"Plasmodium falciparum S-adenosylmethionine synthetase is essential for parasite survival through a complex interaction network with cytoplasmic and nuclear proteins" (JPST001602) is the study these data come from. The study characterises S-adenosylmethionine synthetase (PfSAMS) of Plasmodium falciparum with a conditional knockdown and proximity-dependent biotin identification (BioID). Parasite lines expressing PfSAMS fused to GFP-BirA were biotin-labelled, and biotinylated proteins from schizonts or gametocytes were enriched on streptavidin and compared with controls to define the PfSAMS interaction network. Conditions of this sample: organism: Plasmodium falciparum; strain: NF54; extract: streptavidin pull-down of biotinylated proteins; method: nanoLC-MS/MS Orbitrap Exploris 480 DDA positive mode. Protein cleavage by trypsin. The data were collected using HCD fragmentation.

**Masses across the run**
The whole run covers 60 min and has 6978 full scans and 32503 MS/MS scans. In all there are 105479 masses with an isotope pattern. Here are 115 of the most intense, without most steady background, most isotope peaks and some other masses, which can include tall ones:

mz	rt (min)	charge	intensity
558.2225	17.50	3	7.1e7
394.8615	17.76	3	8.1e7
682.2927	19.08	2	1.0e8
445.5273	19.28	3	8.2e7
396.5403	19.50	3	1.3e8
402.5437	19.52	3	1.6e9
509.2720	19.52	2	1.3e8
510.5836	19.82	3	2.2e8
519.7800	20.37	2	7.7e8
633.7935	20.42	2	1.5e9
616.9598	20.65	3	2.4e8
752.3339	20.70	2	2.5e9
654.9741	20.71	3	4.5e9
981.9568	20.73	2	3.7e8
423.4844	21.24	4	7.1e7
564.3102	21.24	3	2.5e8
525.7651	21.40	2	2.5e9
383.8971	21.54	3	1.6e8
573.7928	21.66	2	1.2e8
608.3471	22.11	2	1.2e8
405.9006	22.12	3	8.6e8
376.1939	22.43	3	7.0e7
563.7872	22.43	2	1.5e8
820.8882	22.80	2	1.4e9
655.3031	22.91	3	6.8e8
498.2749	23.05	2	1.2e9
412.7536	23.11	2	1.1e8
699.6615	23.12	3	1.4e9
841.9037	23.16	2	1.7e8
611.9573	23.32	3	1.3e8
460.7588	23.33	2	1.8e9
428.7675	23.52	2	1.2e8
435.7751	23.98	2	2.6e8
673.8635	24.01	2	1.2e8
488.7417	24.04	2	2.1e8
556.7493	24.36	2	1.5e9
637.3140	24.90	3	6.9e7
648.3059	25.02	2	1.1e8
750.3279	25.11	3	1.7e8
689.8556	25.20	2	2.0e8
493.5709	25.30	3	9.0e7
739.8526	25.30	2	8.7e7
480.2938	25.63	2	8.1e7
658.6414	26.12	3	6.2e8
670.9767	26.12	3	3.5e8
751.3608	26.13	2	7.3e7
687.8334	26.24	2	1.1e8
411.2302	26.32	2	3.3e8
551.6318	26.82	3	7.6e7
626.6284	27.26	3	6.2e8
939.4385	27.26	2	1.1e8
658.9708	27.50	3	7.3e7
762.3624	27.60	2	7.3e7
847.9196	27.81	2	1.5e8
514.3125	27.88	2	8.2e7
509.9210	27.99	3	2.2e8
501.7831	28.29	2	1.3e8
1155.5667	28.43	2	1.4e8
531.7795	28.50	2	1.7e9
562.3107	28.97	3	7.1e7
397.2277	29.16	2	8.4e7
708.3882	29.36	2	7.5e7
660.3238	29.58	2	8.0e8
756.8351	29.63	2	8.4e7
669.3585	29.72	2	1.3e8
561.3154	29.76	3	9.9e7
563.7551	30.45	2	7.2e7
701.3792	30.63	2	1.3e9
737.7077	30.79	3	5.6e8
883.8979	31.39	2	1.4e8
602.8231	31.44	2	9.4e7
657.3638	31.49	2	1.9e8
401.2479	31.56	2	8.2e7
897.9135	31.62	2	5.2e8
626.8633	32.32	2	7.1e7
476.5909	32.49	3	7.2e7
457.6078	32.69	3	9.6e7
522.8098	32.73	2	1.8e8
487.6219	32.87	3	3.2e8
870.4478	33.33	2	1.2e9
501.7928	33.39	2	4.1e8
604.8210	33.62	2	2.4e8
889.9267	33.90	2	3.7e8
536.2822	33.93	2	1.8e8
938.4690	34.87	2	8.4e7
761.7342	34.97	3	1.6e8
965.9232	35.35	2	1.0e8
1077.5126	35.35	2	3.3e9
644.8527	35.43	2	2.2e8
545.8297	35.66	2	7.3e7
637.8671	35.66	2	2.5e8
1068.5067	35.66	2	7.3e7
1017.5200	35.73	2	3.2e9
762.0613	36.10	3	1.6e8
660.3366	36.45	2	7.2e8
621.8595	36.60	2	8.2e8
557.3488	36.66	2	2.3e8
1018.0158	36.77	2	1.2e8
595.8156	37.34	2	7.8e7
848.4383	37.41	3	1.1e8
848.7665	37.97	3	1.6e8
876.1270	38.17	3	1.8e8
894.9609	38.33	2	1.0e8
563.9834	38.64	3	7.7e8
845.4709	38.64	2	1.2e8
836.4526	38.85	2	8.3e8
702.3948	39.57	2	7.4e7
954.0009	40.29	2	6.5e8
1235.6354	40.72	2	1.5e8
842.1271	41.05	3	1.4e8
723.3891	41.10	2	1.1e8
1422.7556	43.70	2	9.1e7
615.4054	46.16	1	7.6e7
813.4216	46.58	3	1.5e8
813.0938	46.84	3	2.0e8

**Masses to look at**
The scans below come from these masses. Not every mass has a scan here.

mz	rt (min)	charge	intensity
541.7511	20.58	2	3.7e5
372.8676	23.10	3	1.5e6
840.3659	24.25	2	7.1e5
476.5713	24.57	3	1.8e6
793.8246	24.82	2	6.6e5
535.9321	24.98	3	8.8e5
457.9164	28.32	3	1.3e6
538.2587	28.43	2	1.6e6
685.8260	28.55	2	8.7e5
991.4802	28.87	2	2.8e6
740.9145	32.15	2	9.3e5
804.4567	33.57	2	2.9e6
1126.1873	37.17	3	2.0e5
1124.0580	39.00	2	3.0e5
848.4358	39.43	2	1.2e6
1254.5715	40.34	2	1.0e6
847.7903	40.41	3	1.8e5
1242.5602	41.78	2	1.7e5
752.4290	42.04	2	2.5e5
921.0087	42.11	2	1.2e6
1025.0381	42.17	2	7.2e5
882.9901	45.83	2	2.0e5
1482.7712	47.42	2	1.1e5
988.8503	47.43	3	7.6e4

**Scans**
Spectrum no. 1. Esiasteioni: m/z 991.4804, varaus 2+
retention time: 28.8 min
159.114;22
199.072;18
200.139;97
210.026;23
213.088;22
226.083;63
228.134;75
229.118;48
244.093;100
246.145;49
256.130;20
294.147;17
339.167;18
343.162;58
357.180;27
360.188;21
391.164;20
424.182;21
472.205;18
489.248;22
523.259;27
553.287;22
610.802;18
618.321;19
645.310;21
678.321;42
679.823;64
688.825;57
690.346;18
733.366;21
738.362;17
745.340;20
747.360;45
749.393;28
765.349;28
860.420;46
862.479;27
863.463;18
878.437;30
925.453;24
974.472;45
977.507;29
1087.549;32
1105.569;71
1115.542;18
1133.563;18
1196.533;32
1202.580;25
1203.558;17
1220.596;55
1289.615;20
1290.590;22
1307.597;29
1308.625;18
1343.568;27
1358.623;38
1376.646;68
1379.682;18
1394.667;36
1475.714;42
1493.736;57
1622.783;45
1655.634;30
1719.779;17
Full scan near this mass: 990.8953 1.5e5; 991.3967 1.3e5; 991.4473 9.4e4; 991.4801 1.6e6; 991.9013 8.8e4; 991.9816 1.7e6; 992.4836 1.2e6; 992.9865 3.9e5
Candidate sequences:
- ENPTVHSLNIDSSVENLN (prob. 99%)
What each peak is:
226.083,b2-H2O
228.134,y2-H2O
229.118,y2-NH3
244.093,b2
246.145,y2
339.167,ENL-H2O internal
343.162,y3-NH3
357.180,ENL internal
360.188,y3
424.182,b4-H2O
472.205,y4-NH3
523.259,b5-H2O
553.287,b10^2
610.802,b11^2
645.310,b12-H2O^2
678.321,b6
688.825,b13-H2O^2
738.362,b14-H2O^2
745.340,y7-NH3
747.360,b14^2
765.349,b7
860.420,b8-H2O
878.437,b8
925.453,b17^2
974.472,b9-H2O
1087.549,b10-H2O
1105.569,b10
1202.580,b11-H2O
1203.558,b11-NH3
1220.596,b11
1289.615,b12-H2O
1290.590,b12-NH3
1376.646,b13-H2O
1394.667,b13
1475.714,b14-H2O
1493.736,b14
1622.783,b15
1719.779,b16-NH3

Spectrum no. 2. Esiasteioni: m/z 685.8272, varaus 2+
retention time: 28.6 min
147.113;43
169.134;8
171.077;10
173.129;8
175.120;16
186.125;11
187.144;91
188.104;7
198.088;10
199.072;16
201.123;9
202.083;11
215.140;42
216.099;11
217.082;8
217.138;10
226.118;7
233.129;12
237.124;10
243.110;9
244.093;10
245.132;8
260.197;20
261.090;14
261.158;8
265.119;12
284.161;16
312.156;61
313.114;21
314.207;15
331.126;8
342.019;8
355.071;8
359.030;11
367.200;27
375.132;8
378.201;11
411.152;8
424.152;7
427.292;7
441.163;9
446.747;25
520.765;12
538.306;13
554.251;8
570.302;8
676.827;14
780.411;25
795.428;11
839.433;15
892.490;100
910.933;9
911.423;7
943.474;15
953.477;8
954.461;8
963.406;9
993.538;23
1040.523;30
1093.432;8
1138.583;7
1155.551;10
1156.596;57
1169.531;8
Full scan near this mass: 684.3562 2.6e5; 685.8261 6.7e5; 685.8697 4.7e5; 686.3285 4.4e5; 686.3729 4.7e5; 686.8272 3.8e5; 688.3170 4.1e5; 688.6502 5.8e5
Candidate sequences:
- QSDPYNQFMIK (prob. 99%)
What each peak is:
147.113,y1
188.104,a2
198.088,b2-H2O
199.072,b2-NH3
216.099,b2
260.197,y2
313.114,b3-H2O
331.126,b3
411.152,b4-NH3
520.765,y8^2
538.306,y4
676.827,precursor-H2O^2
780.411,y6
943.474,y7
1040.523,y8
1093.432,b9-H2O
1155.551,y9
Probable co-eluting peptide: TIYTPGSTVLYR/2 at m/z 685.87, with y1 175.120, b2 215.140, b3 378.201, y8 892.490, y9 993.538, y10 1156.596

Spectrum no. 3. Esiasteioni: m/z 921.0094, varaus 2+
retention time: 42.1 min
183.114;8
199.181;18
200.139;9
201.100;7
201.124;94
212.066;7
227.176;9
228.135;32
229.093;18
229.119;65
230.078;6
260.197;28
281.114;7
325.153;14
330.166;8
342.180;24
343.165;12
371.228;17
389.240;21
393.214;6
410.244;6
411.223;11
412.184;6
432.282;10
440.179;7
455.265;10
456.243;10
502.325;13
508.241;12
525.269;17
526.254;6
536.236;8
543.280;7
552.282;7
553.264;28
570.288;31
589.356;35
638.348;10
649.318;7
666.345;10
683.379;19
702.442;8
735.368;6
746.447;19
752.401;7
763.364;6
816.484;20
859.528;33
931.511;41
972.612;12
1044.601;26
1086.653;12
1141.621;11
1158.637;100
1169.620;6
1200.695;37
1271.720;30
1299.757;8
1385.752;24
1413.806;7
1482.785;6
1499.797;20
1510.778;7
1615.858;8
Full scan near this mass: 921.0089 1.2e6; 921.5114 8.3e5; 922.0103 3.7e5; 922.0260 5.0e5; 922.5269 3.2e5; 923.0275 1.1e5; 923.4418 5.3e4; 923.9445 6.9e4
Candidate sequences:
- DILNNINLDNLSIEIK (prob. 99%)
What each peak is:
200.139,LN-CO internal
201.100,NN-CO internal
201.124,a2
228.135,LN internal
229.093,NN internal
229.119,b2
230.078,DN internal
260.197,y2
330.166,SIE internal
342.180,LNN internal
371.228,y3-H2O
389.240,y3
455.265,ILNN internal
456.243,b4
502.325,y4
552.282,b5-H2O
553.264,b5-NH3
570.288,b5
589.356,y5
666.345,b6-NH3
683.379,b6
702.442,y6
816.484,y7
931.511,y8
1044.601,y9
1141.621,y10-NH3
1158.637,y10
1271.720,y11
1385.752,y12
1482.785,y13-NH3
1499.797,y13
Probable co-eluting peptide: LLSDNVNNILSQVATLK/2 at m/z 921.52, with b2 227.176, y4 432.282, b5 543.280, y8 859.528, y9 972.612, y10 1086.653, y11 1200.695, y12 1299.757, y13 1413.806, y15 1615.858

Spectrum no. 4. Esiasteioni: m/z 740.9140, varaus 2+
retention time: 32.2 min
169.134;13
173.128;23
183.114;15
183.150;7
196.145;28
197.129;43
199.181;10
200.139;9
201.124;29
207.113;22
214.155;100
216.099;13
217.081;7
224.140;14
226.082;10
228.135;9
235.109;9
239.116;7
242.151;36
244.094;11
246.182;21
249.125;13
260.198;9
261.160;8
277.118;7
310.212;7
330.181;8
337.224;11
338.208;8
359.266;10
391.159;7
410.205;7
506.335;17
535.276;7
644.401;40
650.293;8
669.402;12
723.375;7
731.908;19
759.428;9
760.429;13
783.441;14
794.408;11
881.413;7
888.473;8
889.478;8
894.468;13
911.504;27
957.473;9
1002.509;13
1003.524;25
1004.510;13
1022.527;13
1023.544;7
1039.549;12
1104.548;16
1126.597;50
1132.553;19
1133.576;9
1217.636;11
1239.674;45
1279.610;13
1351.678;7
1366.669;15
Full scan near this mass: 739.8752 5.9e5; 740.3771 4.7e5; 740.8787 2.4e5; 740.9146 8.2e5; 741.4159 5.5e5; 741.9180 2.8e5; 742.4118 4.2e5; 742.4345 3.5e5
Candidate sequences:
- QILSQQNYFLVK (prob. 99%)
What each peak is:
214.155,a2
216.099,SQ internal
224.140,b2-H2O
242.151,b2
246.182,y2
261.160,FL internal
337.224,b3-H2O
338.208,b3-NH3
359.266,y3
506.335,y4
669.402,y5
731.908,precursor-H2O^2
783.441,y6
794.408,b7-H2O
894.468,y7-NH3
911.504,y7
957.473,b8-H2O
1022.527,y8-NH3
1039.549,y8
1104.548,b9-H2O
1126.597,y9
1217.636,b10-H2O
1239.674,y10
Probable co-eluting peptide: ISFENEDPSSLLK/2 at m/z 739.87, with b2 201.124, y2 260.198, y6 644.401, y7 759.428, y8 888.473, y9 1002.509

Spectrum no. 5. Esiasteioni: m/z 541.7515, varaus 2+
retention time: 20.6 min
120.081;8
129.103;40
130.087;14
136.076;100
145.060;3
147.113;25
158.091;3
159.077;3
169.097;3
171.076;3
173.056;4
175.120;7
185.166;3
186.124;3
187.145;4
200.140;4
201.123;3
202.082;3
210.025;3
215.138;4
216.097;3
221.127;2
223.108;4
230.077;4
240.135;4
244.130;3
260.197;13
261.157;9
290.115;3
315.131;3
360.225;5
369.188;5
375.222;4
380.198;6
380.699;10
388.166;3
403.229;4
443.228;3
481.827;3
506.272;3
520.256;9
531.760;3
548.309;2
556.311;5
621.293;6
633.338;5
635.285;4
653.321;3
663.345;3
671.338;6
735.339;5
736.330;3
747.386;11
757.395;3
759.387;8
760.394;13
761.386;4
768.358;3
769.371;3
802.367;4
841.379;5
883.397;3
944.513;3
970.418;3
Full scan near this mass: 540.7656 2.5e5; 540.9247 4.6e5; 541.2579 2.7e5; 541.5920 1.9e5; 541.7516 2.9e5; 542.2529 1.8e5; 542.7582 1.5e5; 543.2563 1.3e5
Candidate sequences:
- DGYNIC[Carbamidomethyl]VNK (prob. 98%)
What each peak is:
129.103,y1-H2O
130.087,y1-NH3
136.076,Y immonium
145.060,a2
147.113,y1
173.056,b2
244.130,y2-NH3
261.157,y2
360.225,y3
388.166,NIC[Carbamidomethyl] internal
520.256,y4
633.338,y5
747.386,y6

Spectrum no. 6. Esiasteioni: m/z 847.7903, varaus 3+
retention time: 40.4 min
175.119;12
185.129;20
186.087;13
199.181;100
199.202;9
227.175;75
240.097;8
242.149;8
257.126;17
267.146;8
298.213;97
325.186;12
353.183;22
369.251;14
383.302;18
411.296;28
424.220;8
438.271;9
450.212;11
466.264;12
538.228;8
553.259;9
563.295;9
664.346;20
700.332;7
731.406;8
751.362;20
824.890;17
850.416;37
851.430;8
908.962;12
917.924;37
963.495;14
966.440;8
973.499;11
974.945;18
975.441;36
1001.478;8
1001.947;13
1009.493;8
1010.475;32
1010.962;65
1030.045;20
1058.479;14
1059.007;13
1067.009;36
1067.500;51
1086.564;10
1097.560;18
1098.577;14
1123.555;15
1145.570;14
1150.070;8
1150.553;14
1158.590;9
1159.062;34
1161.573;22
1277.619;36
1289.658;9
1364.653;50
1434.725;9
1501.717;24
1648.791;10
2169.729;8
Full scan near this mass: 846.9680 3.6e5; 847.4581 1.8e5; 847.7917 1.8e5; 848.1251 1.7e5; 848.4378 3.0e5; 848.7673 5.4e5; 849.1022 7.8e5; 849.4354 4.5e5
Candidate sequences:
- QGALLLEQ[Deamidated]DGIIKPWM[Oxidation]GGEISLR (prob. 75%)
- QGALLLEQ[Deamidated]DGIIKPW[Oxidation]MGGEISLR (prob. 10%)
What each peak is under the best match:
175.119,y1
186.087,b2
240.097,b3-NH3
257.126,b3
353.183,b4-NH3
466.264,b5-NH3
731.406,y7
908.962,y16^2
973.499,y17^2
1009.493,b10-NH3
1030.045,y18^2
1086.564,y19^2
1161.573,y10
1289.658,y11

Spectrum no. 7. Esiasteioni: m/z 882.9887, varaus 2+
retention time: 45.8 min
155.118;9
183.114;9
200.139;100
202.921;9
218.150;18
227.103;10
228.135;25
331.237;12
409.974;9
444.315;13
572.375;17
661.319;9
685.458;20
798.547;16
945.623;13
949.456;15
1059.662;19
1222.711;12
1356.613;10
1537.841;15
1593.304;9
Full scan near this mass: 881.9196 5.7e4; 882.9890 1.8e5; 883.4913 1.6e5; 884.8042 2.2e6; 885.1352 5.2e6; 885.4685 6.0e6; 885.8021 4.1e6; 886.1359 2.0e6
Candidate sequences:
- NISNNYNFLIQLLAK (prob. 99%)
What each peak is:
200.139,a2
218.150,y2
228.135,b2
331.237,y3
444.315,y4
572.375,y5
685.458,y6
798.547,y7
945.623,y8
1059.662,y9
1222.711,y10
1537.841,y13

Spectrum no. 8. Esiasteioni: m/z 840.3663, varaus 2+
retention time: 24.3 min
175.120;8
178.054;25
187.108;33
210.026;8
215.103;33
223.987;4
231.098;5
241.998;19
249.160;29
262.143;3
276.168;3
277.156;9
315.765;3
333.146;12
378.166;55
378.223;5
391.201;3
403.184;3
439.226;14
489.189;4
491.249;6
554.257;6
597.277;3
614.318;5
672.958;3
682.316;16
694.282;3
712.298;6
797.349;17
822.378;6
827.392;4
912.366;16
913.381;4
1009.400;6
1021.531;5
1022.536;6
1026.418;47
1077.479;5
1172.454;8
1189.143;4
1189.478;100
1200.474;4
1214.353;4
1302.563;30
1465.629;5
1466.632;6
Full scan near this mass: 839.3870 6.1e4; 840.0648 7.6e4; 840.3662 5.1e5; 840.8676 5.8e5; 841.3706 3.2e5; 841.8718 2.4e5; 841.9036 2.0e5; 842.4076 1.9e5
Candidate sequences:
- DVYIYNDDQDYTR (prob. 99%)
What each peak is:
175.120,y1
187.108,a2
215.103,b2
249.160,YI-CO internal
276.168,y2
277.156,YI internal
378.166,b3
391.201,IYN internal
439.226,y3
491.249,b4
554.257,y4
682.316,y5
797.349,y6
912.366,y7
1009.400,y8-NH3
1026.418,y8
1172.454,y9-NH3
1189.478,y9
1302.563,y10
1465.629,y11
1466.632,y11 iso1

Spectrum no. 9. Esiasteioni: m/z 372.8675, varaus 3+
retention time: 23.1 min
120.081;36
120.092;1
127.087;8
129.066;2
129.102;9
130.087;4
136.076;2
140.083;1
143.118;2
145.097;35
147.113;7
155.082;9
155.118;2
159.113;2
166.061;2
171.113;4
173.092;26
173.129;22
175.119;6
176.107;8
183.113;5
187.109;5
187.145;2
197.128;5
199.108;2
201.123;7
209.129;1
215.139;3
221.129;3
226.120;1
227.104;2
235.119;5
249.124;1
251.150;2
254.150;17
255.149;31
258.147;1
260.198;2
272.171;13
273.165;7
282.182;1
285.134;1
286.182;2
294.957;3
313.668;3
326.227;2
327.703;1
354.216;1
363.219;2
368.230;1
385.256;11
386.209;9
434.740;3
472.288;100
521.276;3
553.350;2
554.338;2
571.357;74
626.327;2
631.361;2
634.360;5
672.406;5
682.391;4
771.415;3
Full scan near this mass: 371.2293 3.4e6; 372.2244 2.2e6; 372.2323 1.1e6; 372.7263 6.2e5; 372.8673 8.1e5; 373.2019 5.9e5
Candidate sequences:
- FTPHLTC[Carbamidomethyl]IK (prob. 90%)
What each peak is:
120.081,F immonium
129.102,y1-H2O
130.087,y1-NH3
147.113,y1
221.129,a2
249.124,b2
260.198,y2
386.209,y6^2
434.740,y7^2
521.276,y4
634.360,y5
771.415,y6

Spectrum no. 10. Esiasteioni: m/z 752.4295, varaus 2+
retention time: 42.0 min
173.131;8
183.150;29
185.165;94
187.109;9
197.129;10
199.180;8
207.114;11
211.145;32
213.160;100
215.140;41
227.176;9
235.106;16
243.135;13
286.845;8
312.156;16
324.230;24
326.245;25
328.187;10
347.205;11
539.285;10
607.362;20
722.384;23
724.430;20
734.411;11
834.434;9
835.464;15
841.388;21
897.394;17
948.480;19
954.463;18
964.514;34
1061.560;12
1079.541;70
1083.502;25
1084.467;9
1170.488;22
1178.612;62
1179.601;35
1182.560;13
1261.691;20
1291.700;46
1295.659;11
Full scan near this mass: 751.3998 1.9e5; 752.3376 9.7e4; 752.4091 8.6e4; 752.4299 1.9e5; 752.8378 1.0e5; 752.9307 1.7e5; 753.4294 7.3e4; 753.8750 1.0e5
Candidate sequences:
- IVIVDELDFIATR (prob. 99%)
What each peak is:
185.165,a2
213.160,b2
215.140,EL-CO internal
243.135,EL internal
326.245,b3
328.187,IVD internal
347.205,y3
607.362,y5
722.384,y6
835.464,y7
964.514,y8
1079.541,y9
1178.612,y10
1291.700,y11

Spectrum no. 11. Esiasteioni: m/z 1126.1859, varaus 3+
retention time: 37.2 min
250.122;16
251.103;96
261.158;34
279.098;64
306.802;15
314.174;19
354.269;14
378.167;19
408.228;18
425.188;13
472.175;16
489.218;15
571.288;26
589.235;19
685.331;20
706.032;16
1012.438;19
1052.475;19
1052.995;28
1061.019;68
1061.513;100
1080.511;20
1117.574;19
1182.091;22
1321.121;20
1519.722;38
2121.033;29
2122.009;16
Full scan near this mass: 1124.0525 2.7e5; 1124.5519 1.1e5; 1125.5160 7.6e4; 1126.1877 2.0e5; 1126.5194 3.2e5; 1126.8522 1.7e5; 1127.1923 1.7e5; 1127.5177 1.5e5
Candidate sequences:
- DYVNNMNYLEPNNYINHNINELNYFNK (prob. 90%)
What each peak is:
251.103,a2
261.158,y2
279.098,b2
378.167,b3
408.228,y3
571.288,y4
589.235,b5-NH3
685.331,y5
1061.019,y17^2
1061.513,y17^2 iso1
1182.091,y19^2
1519.722,y12
2121.033,y17

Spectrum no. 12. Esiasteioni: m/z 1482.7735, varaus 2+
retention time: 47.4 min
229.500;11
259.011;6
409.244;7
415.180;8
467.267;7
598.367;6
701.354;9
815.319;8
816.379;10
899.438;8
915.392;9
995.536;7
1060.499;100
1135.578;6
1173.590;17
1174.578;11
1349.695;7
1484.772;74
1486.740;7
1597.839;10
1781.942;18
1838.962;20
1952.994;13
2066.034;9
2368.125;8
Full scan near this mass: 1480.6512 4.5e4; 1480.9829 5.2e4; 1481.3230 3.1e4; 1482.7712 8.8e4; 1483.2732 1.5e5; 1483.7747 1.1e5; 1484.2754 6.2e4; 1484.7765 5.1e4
Candidate sequences:
- GASVGILDADINGPSLPTLLPFDYEYVK (prob. 90%)
What each peak is:
409.244,y3
467.267,b6-H2O
598.367,b7
701.354,y5
816.379,y6
899.438,b10
1060.499,y8
1173.590,y9
1484.772,y12
1597.839,y13
1781.942,y15
1838.962,y16
1952.994,y17

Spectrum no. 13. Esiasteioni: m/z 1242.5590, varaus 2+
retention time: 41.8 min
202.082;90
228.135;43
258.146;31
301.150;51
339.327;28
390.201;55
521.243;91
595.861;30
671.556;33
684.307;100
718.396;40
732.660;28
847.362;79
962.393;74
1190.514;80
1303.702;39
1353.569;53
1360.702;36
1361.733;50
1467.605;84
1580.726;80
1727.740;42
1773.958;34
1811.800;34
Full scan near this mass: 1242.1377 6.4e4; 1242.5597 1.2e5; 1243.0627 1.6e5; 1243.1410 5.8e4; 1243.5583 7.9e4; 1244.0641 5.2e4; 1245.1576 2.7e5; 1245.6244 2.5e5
Candidate sequences:
- SNVNLDNFLNYDIDYYMNEK (prob. 99%)
What each peak is:
202.082,b2
228.135,NL internal
258.146,y2-H2O
301.150,b3
390.201,y3
521.243,y4
684.307,y5
847.362,y6
962.393,y7
1190.514,y9
1353.569,y10
1467.605,y11
1727.740,y13

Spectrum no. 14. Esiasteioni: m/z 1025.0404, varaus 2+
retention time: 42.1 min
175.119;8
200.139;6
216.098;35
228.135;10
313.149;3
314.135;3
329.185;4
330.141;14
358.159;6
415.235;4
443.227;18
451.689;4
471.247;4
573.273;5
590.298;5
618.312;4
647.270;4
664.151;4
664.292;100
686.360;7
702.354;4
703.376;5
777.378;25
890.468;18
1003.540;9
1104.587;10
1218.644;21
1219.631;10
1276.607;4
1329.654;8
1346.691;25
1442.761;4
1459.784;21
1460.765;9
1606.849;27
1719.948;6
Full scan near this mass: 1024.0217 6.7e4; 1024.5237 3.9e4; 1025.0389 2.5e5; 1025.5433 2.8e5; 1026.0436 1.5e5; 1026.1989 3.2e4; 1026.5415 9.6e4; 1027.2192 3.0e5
Candidate sequences:
- NTNIFLQNTLLIPTC[Carbamidomethyl]MR (prob. 99%)
What each peak is:
175.119,y1
200.139,NI-CO internal
216.098,b2
228.135,NI internal
329.185,TNI internal
330.141,b3
443.227,b4
573.273,b5-NH3
590.298,b5
647.270,y5-NH3
664.292,y5
686.360,b6-NH3
703.376,b6
777.378,y6
890.468,y7
1003.540,y8
1104.587,y9
1218.644,y10
1329.654,y11-NH3
1346.691,y11
1442.761,y12-NH3
1459.784,y12
1606.849,y13
1719.948,y14

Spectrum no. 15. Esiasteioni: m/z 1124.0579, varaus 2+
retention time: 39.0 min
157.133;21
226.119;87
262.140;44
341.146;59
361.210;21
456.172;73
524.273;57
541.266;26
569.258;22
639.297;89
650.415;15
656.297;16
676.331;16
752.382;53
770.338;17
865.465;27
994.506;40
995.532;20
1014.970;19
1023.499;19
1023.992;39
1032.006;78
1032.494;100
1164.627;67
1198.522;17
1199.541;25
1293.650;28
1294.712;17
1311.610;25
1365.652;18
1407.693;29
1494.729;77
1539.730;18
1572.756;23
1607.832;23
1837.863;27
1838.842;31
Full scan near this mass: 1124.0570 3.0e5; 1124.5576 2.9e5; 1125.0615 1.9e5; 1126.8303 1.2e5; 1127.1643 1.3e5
Candidate sequences:
- AIPQDDLSNEGIEIIDYVDK (prob. 99%)
What each peak is:
157.133,a2
226.119,PQ internal
262.140,y2
341.146,PQD internal
361.210,y3
456.172,PQDD internal
524.273,y4
569.258,PQDDL internal
639.297,y5
752.382,y6
865.465,y7
994.506,y8
1023.499,y18-NH3^2
1023.992,y18-NH3^2 iso1
1032.006,y18^2
1164.627,y10
1293.650,y11
1407.693,y12
1494.729,y13
1607.832,y14
1837.863,y16

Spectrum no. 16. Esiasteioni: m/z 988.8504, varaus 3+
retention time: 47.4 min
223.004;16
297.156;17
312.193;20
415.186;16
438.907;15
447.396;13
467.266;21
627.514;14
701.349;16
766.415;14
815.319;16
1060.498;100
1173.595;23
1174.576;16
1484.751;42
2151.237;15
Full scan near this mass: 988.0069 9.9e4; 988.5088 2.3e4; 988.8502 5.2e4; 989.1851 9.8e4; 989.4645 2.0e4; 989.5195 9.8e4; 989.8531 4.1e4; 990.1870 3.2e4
The same neutral mass as scan 12, at another charge and at about the same time. The peaks in common include scan 12's y5, y8, y9 and y12.
Candidate sequences:
- GASVGILDADINGPSLPTLLPFDYEYVK (prob. 60%)
What each peak is:
297.156,b4-H2O
312.193,LPT internal
415.186,LDAD internal
467.266,b6-H2O
701.349,y5
766.415,b9-H2O
1060.498,y8
1173.595,y9
1484.751,y12

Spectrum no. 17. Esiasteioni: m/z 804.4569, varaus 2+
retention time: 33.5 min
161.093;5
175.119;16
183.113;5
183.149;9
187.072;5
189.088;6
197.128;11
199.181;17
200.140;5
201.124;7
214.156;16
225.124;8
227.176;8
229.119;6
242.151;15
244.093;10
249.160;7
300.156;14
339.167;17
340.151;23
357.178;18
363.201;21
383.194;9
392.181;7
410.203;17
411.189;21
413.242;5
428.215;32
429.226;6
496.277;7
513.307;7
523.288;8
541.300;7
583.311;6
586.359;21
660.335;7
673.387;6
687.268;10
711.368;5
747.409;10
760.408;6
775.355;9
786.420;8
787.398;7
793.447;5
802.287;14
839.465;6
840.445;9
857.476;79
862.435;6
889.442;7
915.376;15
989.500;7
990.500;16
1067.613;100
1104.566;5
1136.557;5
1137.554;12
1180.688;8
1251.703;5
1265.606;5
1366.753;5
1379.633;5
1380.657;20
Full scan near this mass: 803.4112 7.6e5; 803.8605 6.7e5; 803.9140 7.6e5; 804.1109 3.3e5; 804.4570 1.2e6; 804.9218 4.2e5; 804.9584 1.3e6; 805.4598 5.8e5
Candidate sequences:
- QLDALPIPSSPTLQK (prob. 99%)
What each peak is:
187.072,DA internal
201.124,LD-CO internal
214.156,a2
225.124,b2-NH3
229.119,LD internal
242.151,b2
300.156,LDA internal
339.167,b3-H2O
340.151,b3-NH3
357.178,b3
410.203,b4-H2O
411.189,b4-NH3
413.242,LDAL internal
428.215,b4
513.307,a5
523.288,b5-H2O
541.300,b5
583.311,PSSPTL internal
586.359,y5
673.387,y6
839.465,y8-H2O
840.445,y8-NH3
857.476,y8
1067.613,y10
1180.688,y11
1366.753,y13

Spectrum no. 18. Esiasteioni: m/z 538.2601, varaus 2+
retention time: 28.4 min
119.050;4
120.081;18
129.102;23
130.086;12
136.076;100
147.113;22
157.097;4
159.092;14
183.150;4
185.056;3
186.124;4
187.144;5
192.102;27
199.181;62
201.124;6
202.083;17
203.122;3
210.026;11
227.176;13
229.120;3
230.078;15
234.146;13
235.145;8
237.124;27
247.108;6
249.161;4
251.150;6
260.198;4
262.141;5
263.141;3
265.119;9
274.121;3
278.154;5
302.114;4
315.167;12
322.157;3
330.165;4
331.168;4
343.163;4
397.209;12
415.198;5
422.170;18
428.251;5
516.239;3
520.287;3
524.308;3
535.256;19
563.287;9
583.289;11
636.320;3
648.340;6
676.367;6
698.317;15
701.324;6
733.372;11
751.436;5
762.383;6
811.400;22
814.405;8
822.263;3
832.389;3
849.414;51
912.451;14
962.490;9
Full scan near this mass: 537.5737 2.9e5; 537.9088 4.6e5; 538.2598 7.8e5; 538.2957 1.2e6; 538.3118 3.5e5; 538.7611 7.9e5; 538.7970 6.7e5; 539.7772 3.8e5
Candidate sequences:
- YTLDWYSK (prob. 99%)
What each peak is:
129.102,y1-H2O
130.086,y1-NH3
136.076,Y immonium
147.113,y1
159.092,W immonium
234.146,y2
237.124,a2
247.108,b2-H2O
265.119,b2
330.165,TLD internal
397.209,y3
415.198,LDW internal
583.289,y4
698.317,y5
811.400,y6
912.451,y7

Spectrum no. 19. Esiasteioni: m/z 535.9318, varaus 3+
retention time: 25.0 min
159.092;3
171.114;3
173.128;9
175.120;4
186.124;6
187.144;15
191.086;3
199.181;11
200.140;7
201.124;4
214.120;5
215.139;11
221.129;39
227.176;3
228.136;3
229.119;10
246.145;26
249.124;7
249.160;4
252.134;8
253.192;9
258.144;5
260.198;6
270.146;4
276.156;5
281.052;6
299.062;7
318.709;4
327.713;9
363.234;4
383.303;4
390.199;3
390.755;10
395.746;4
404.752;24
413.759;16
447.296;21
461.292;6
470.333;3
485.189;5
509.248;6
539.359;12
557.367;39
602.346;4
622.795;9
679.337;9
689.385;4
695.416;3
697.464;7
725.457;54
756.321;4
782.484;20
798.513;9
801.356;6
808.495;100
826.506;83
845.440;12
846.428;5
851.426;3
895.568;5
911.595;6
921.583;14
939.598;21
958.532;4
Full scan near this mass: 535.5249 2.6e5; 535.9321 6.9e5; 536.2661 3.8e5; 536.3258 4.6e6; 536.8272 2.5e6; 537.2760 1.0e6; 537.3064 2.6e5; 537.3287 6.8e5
Candidate sequences:
- TFLSDESHSLVNEK (prob. 90%)
What each peak is:
221.129,a2
249.124,b2
258.144,y2-H2O
276.156,y2
390.199,y3
602.346,y5
622.795,y11^2
679.337,y12^2
689.385,y6

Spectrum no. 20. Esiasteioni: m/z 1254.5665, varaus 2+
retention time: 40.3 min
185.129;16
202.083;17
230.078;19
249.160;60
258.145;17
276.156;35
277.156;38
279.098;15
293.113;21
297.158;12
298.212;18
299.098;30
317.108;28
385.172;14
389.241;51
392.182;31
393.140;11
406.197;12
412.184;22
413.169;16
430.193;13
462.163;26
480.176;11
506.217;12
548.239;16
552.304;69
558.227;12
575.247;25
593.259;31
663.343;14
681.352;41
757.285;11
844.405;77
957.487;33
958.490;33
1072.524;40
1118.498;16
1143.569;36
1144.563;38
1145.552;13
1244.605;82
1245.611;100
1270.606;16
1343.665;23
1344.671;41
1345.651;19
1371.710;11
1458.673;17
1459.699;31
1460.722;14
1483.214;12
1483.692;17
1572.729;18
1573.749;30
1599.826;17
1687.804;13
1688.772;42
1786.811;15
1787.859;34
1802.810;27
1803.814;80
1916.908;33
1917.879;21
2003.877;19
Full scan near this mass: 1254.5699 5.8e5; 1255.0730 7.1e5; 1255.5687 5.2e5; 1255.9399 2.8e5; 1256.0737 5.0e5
Candidate sequences:
- IYDNSLDDNDVTADIYEYLEK (prob. 99%)
What each peak is:
202.083,NS internal
230.078,DN internal
249.160,a2
258.145,y2-H2O
276.156,y2
277.156,b2
279.098,YD internal
293.113,YE internal
299.098,DNS-H2O internal
317.108,DNS internal
389.241,y3
392.182,b3
393.140,YDN internal
406.197,IYE internal
430.193,DNSL internal
480.176,YDNS internal
506.217,b4
552.304,y4
575.247,b5-H2O
593.259,b5
663.343,y5-H2O
681.352,y5
844.405,y6
957.487,y7
958.490,y7 iso1
1072.524,y8
1143.569,y9
1144.563,y9 iso1
1244.605,y10
1245.611,y10 iso1
1343.665,y11
1458.673,y12
1572.729,y13
1802.810,y15

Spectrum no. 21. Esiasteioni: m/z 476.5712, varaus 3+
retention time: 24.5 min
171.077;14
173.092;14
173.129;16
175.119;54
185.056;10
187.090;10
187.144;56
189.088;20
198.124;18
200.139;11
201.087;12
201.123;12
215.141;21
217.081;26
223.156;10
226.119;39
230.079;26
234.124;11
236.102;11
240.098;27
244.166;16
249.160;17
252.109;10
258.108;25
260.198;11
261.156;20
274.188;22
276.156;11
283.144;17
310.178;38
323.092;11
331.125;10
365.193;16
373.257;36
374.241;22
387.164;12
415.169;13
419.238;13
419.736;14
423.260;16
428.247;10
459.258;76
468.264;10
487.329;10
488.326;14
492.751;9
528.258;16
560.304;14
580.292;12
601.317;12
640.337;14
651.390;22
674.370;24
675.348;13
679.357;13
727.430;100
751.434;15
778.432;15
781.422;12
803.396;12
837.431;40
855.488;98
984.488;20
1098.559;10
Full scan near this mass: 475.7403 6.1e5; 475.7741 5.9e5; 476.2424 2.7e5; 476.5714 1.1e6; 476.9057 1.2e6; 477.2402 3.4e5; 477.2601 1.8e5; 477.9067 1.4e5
Candidate sequences:
- ITDNFYNHIYK (prob. 99%)
What each peak is:
187.144,a2
215.141,b2
310.178,y2
423.260,y3
492.751,y7^2
674.370,y5
837.431,y6
984.488,y7
1098.559,y8

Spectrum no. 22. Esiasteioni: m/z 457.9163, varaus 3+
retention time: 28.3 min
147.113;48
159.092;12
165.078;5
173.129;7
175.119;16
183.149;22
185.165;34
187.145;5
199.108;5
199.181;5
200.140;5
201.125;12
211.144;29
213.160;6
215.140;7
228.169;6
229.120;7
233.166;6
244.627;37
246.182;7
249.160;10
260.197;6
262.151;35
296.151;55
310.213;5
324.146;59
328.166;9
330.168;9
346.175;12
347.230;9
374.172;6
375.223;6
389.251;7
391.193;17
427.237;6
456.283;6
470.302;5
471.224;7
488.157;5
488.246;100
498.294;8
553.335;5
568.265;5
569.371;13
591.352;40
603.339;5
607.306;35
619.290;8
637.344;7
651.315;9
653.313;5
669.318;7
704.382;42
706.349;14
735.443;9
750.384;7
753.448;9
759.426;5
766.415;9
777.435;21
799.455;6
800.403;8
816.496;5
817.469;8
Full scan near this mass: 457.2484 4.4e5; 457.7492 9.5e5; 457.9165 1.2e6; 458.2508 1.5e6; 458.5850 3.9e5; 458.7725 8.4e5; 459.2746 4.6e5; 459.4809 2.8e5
Candidate sequences:
- VKLDIPSMPESR (prob. 99%)
What each peak is:
175.119,y1
211.144,b2-NH3
228.169,b2
244.627,y4^2
262.151,y2
374.172,y3-NH3
391.193,y3
456.283,b4
471.224,y4-NH3
488.246,y4
569.371,b5
619.290,y5
735.443,b7-H2O
753.448,b7

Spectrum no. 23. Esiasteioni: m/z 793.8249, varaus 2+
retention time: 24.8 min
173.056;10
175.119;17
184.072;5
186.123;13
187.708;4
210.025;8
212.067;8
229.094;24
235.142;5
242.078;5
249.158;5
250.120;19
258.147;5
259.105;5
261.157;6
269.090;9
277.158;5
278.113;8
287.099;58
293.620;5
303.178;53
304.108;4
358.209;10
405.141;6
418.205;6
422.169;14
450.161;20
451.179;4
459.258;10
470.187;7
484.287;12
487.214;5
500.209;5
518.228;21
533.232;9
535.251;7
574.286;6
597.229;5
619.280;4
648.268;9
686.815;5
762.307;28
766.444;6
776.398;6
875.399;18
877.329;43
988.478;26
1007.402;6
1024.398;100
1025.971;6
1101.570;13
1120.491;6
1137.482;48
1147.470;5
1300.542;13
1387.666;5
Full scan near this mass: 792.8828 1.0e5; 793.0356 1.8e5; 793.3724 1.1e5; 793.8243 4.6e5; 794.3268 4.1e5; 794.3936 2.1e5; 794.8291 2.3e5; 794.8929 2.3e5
Candidate sequences:
- DGNYLFDNDDDQR (prob. 99%)
What each peak is:
173.056,b2
175.119,y1
249.158,YL-CO internal
250.120,NY-CO internal
259.105,a3
269.090,b3-H2O
277.158,YL internal
278.113,NY internal
287.099,b3
303.178,y2
418.205,y3
422.169,a4
450.161,b4
533.232,y4
762.307,y6
877.329,y7
1024.398,y8
1137.482,y9
1300.542,y10

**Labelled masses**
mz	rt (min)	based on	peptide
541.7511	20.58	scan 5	DGYNIC[Carbamidomethyl]VNK
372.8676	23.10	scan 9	FTPHLTC[Carbamidomethyl]IK
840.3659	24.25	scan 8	DVYIYNDDQDYTR
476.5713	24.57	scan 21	ITDNFYNHIYK
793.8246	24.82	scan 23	DGNYLFDNDDDQR
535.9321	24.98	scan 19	TFLSDESHSLVNEK
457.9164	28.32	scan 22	VKLDIPSMPESR
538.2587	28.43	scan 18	YTLDWYSK
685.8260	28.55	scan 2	QSDPYNQFMIK
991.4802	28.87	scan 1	ENPTVHSLNIDSSVENLN
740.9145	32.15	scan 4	QILSQQNYFLVK
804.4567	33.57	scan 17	QLDALPIPSSPTLQK
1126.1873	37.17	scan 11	DYVNNMNYLEPNNYINHNINELNYFNK
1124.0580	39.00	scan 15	AIPQDDLSNEGIEIIDYVDK
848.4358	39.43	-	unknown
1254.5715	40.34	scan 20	IYDNSLDDNDVTADIYEYLEK
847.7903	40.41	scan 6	QGALLLEQ[Deamidated]DGIIKPWM[Oxidation]GGEISLR (site uncertain)
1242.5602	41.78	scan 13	SNVNLDNFLNYDIDYYMNEK
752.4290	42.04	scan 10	IVIVDELDFIATR
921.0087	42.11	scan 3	DILNNINLDNLSIEIK
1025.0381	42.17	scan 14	NTNIFLQNTLLIPTC[Carbamidomethyl]MR
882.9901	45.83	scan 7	NISNNYNFLIQLLAK
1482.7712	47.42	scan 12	GASVGILDADINGPSLPTLLPFDYEYVK
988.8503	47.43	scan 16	GASVGILDADINGPSLPTLLPFDYEYVK (uncertain)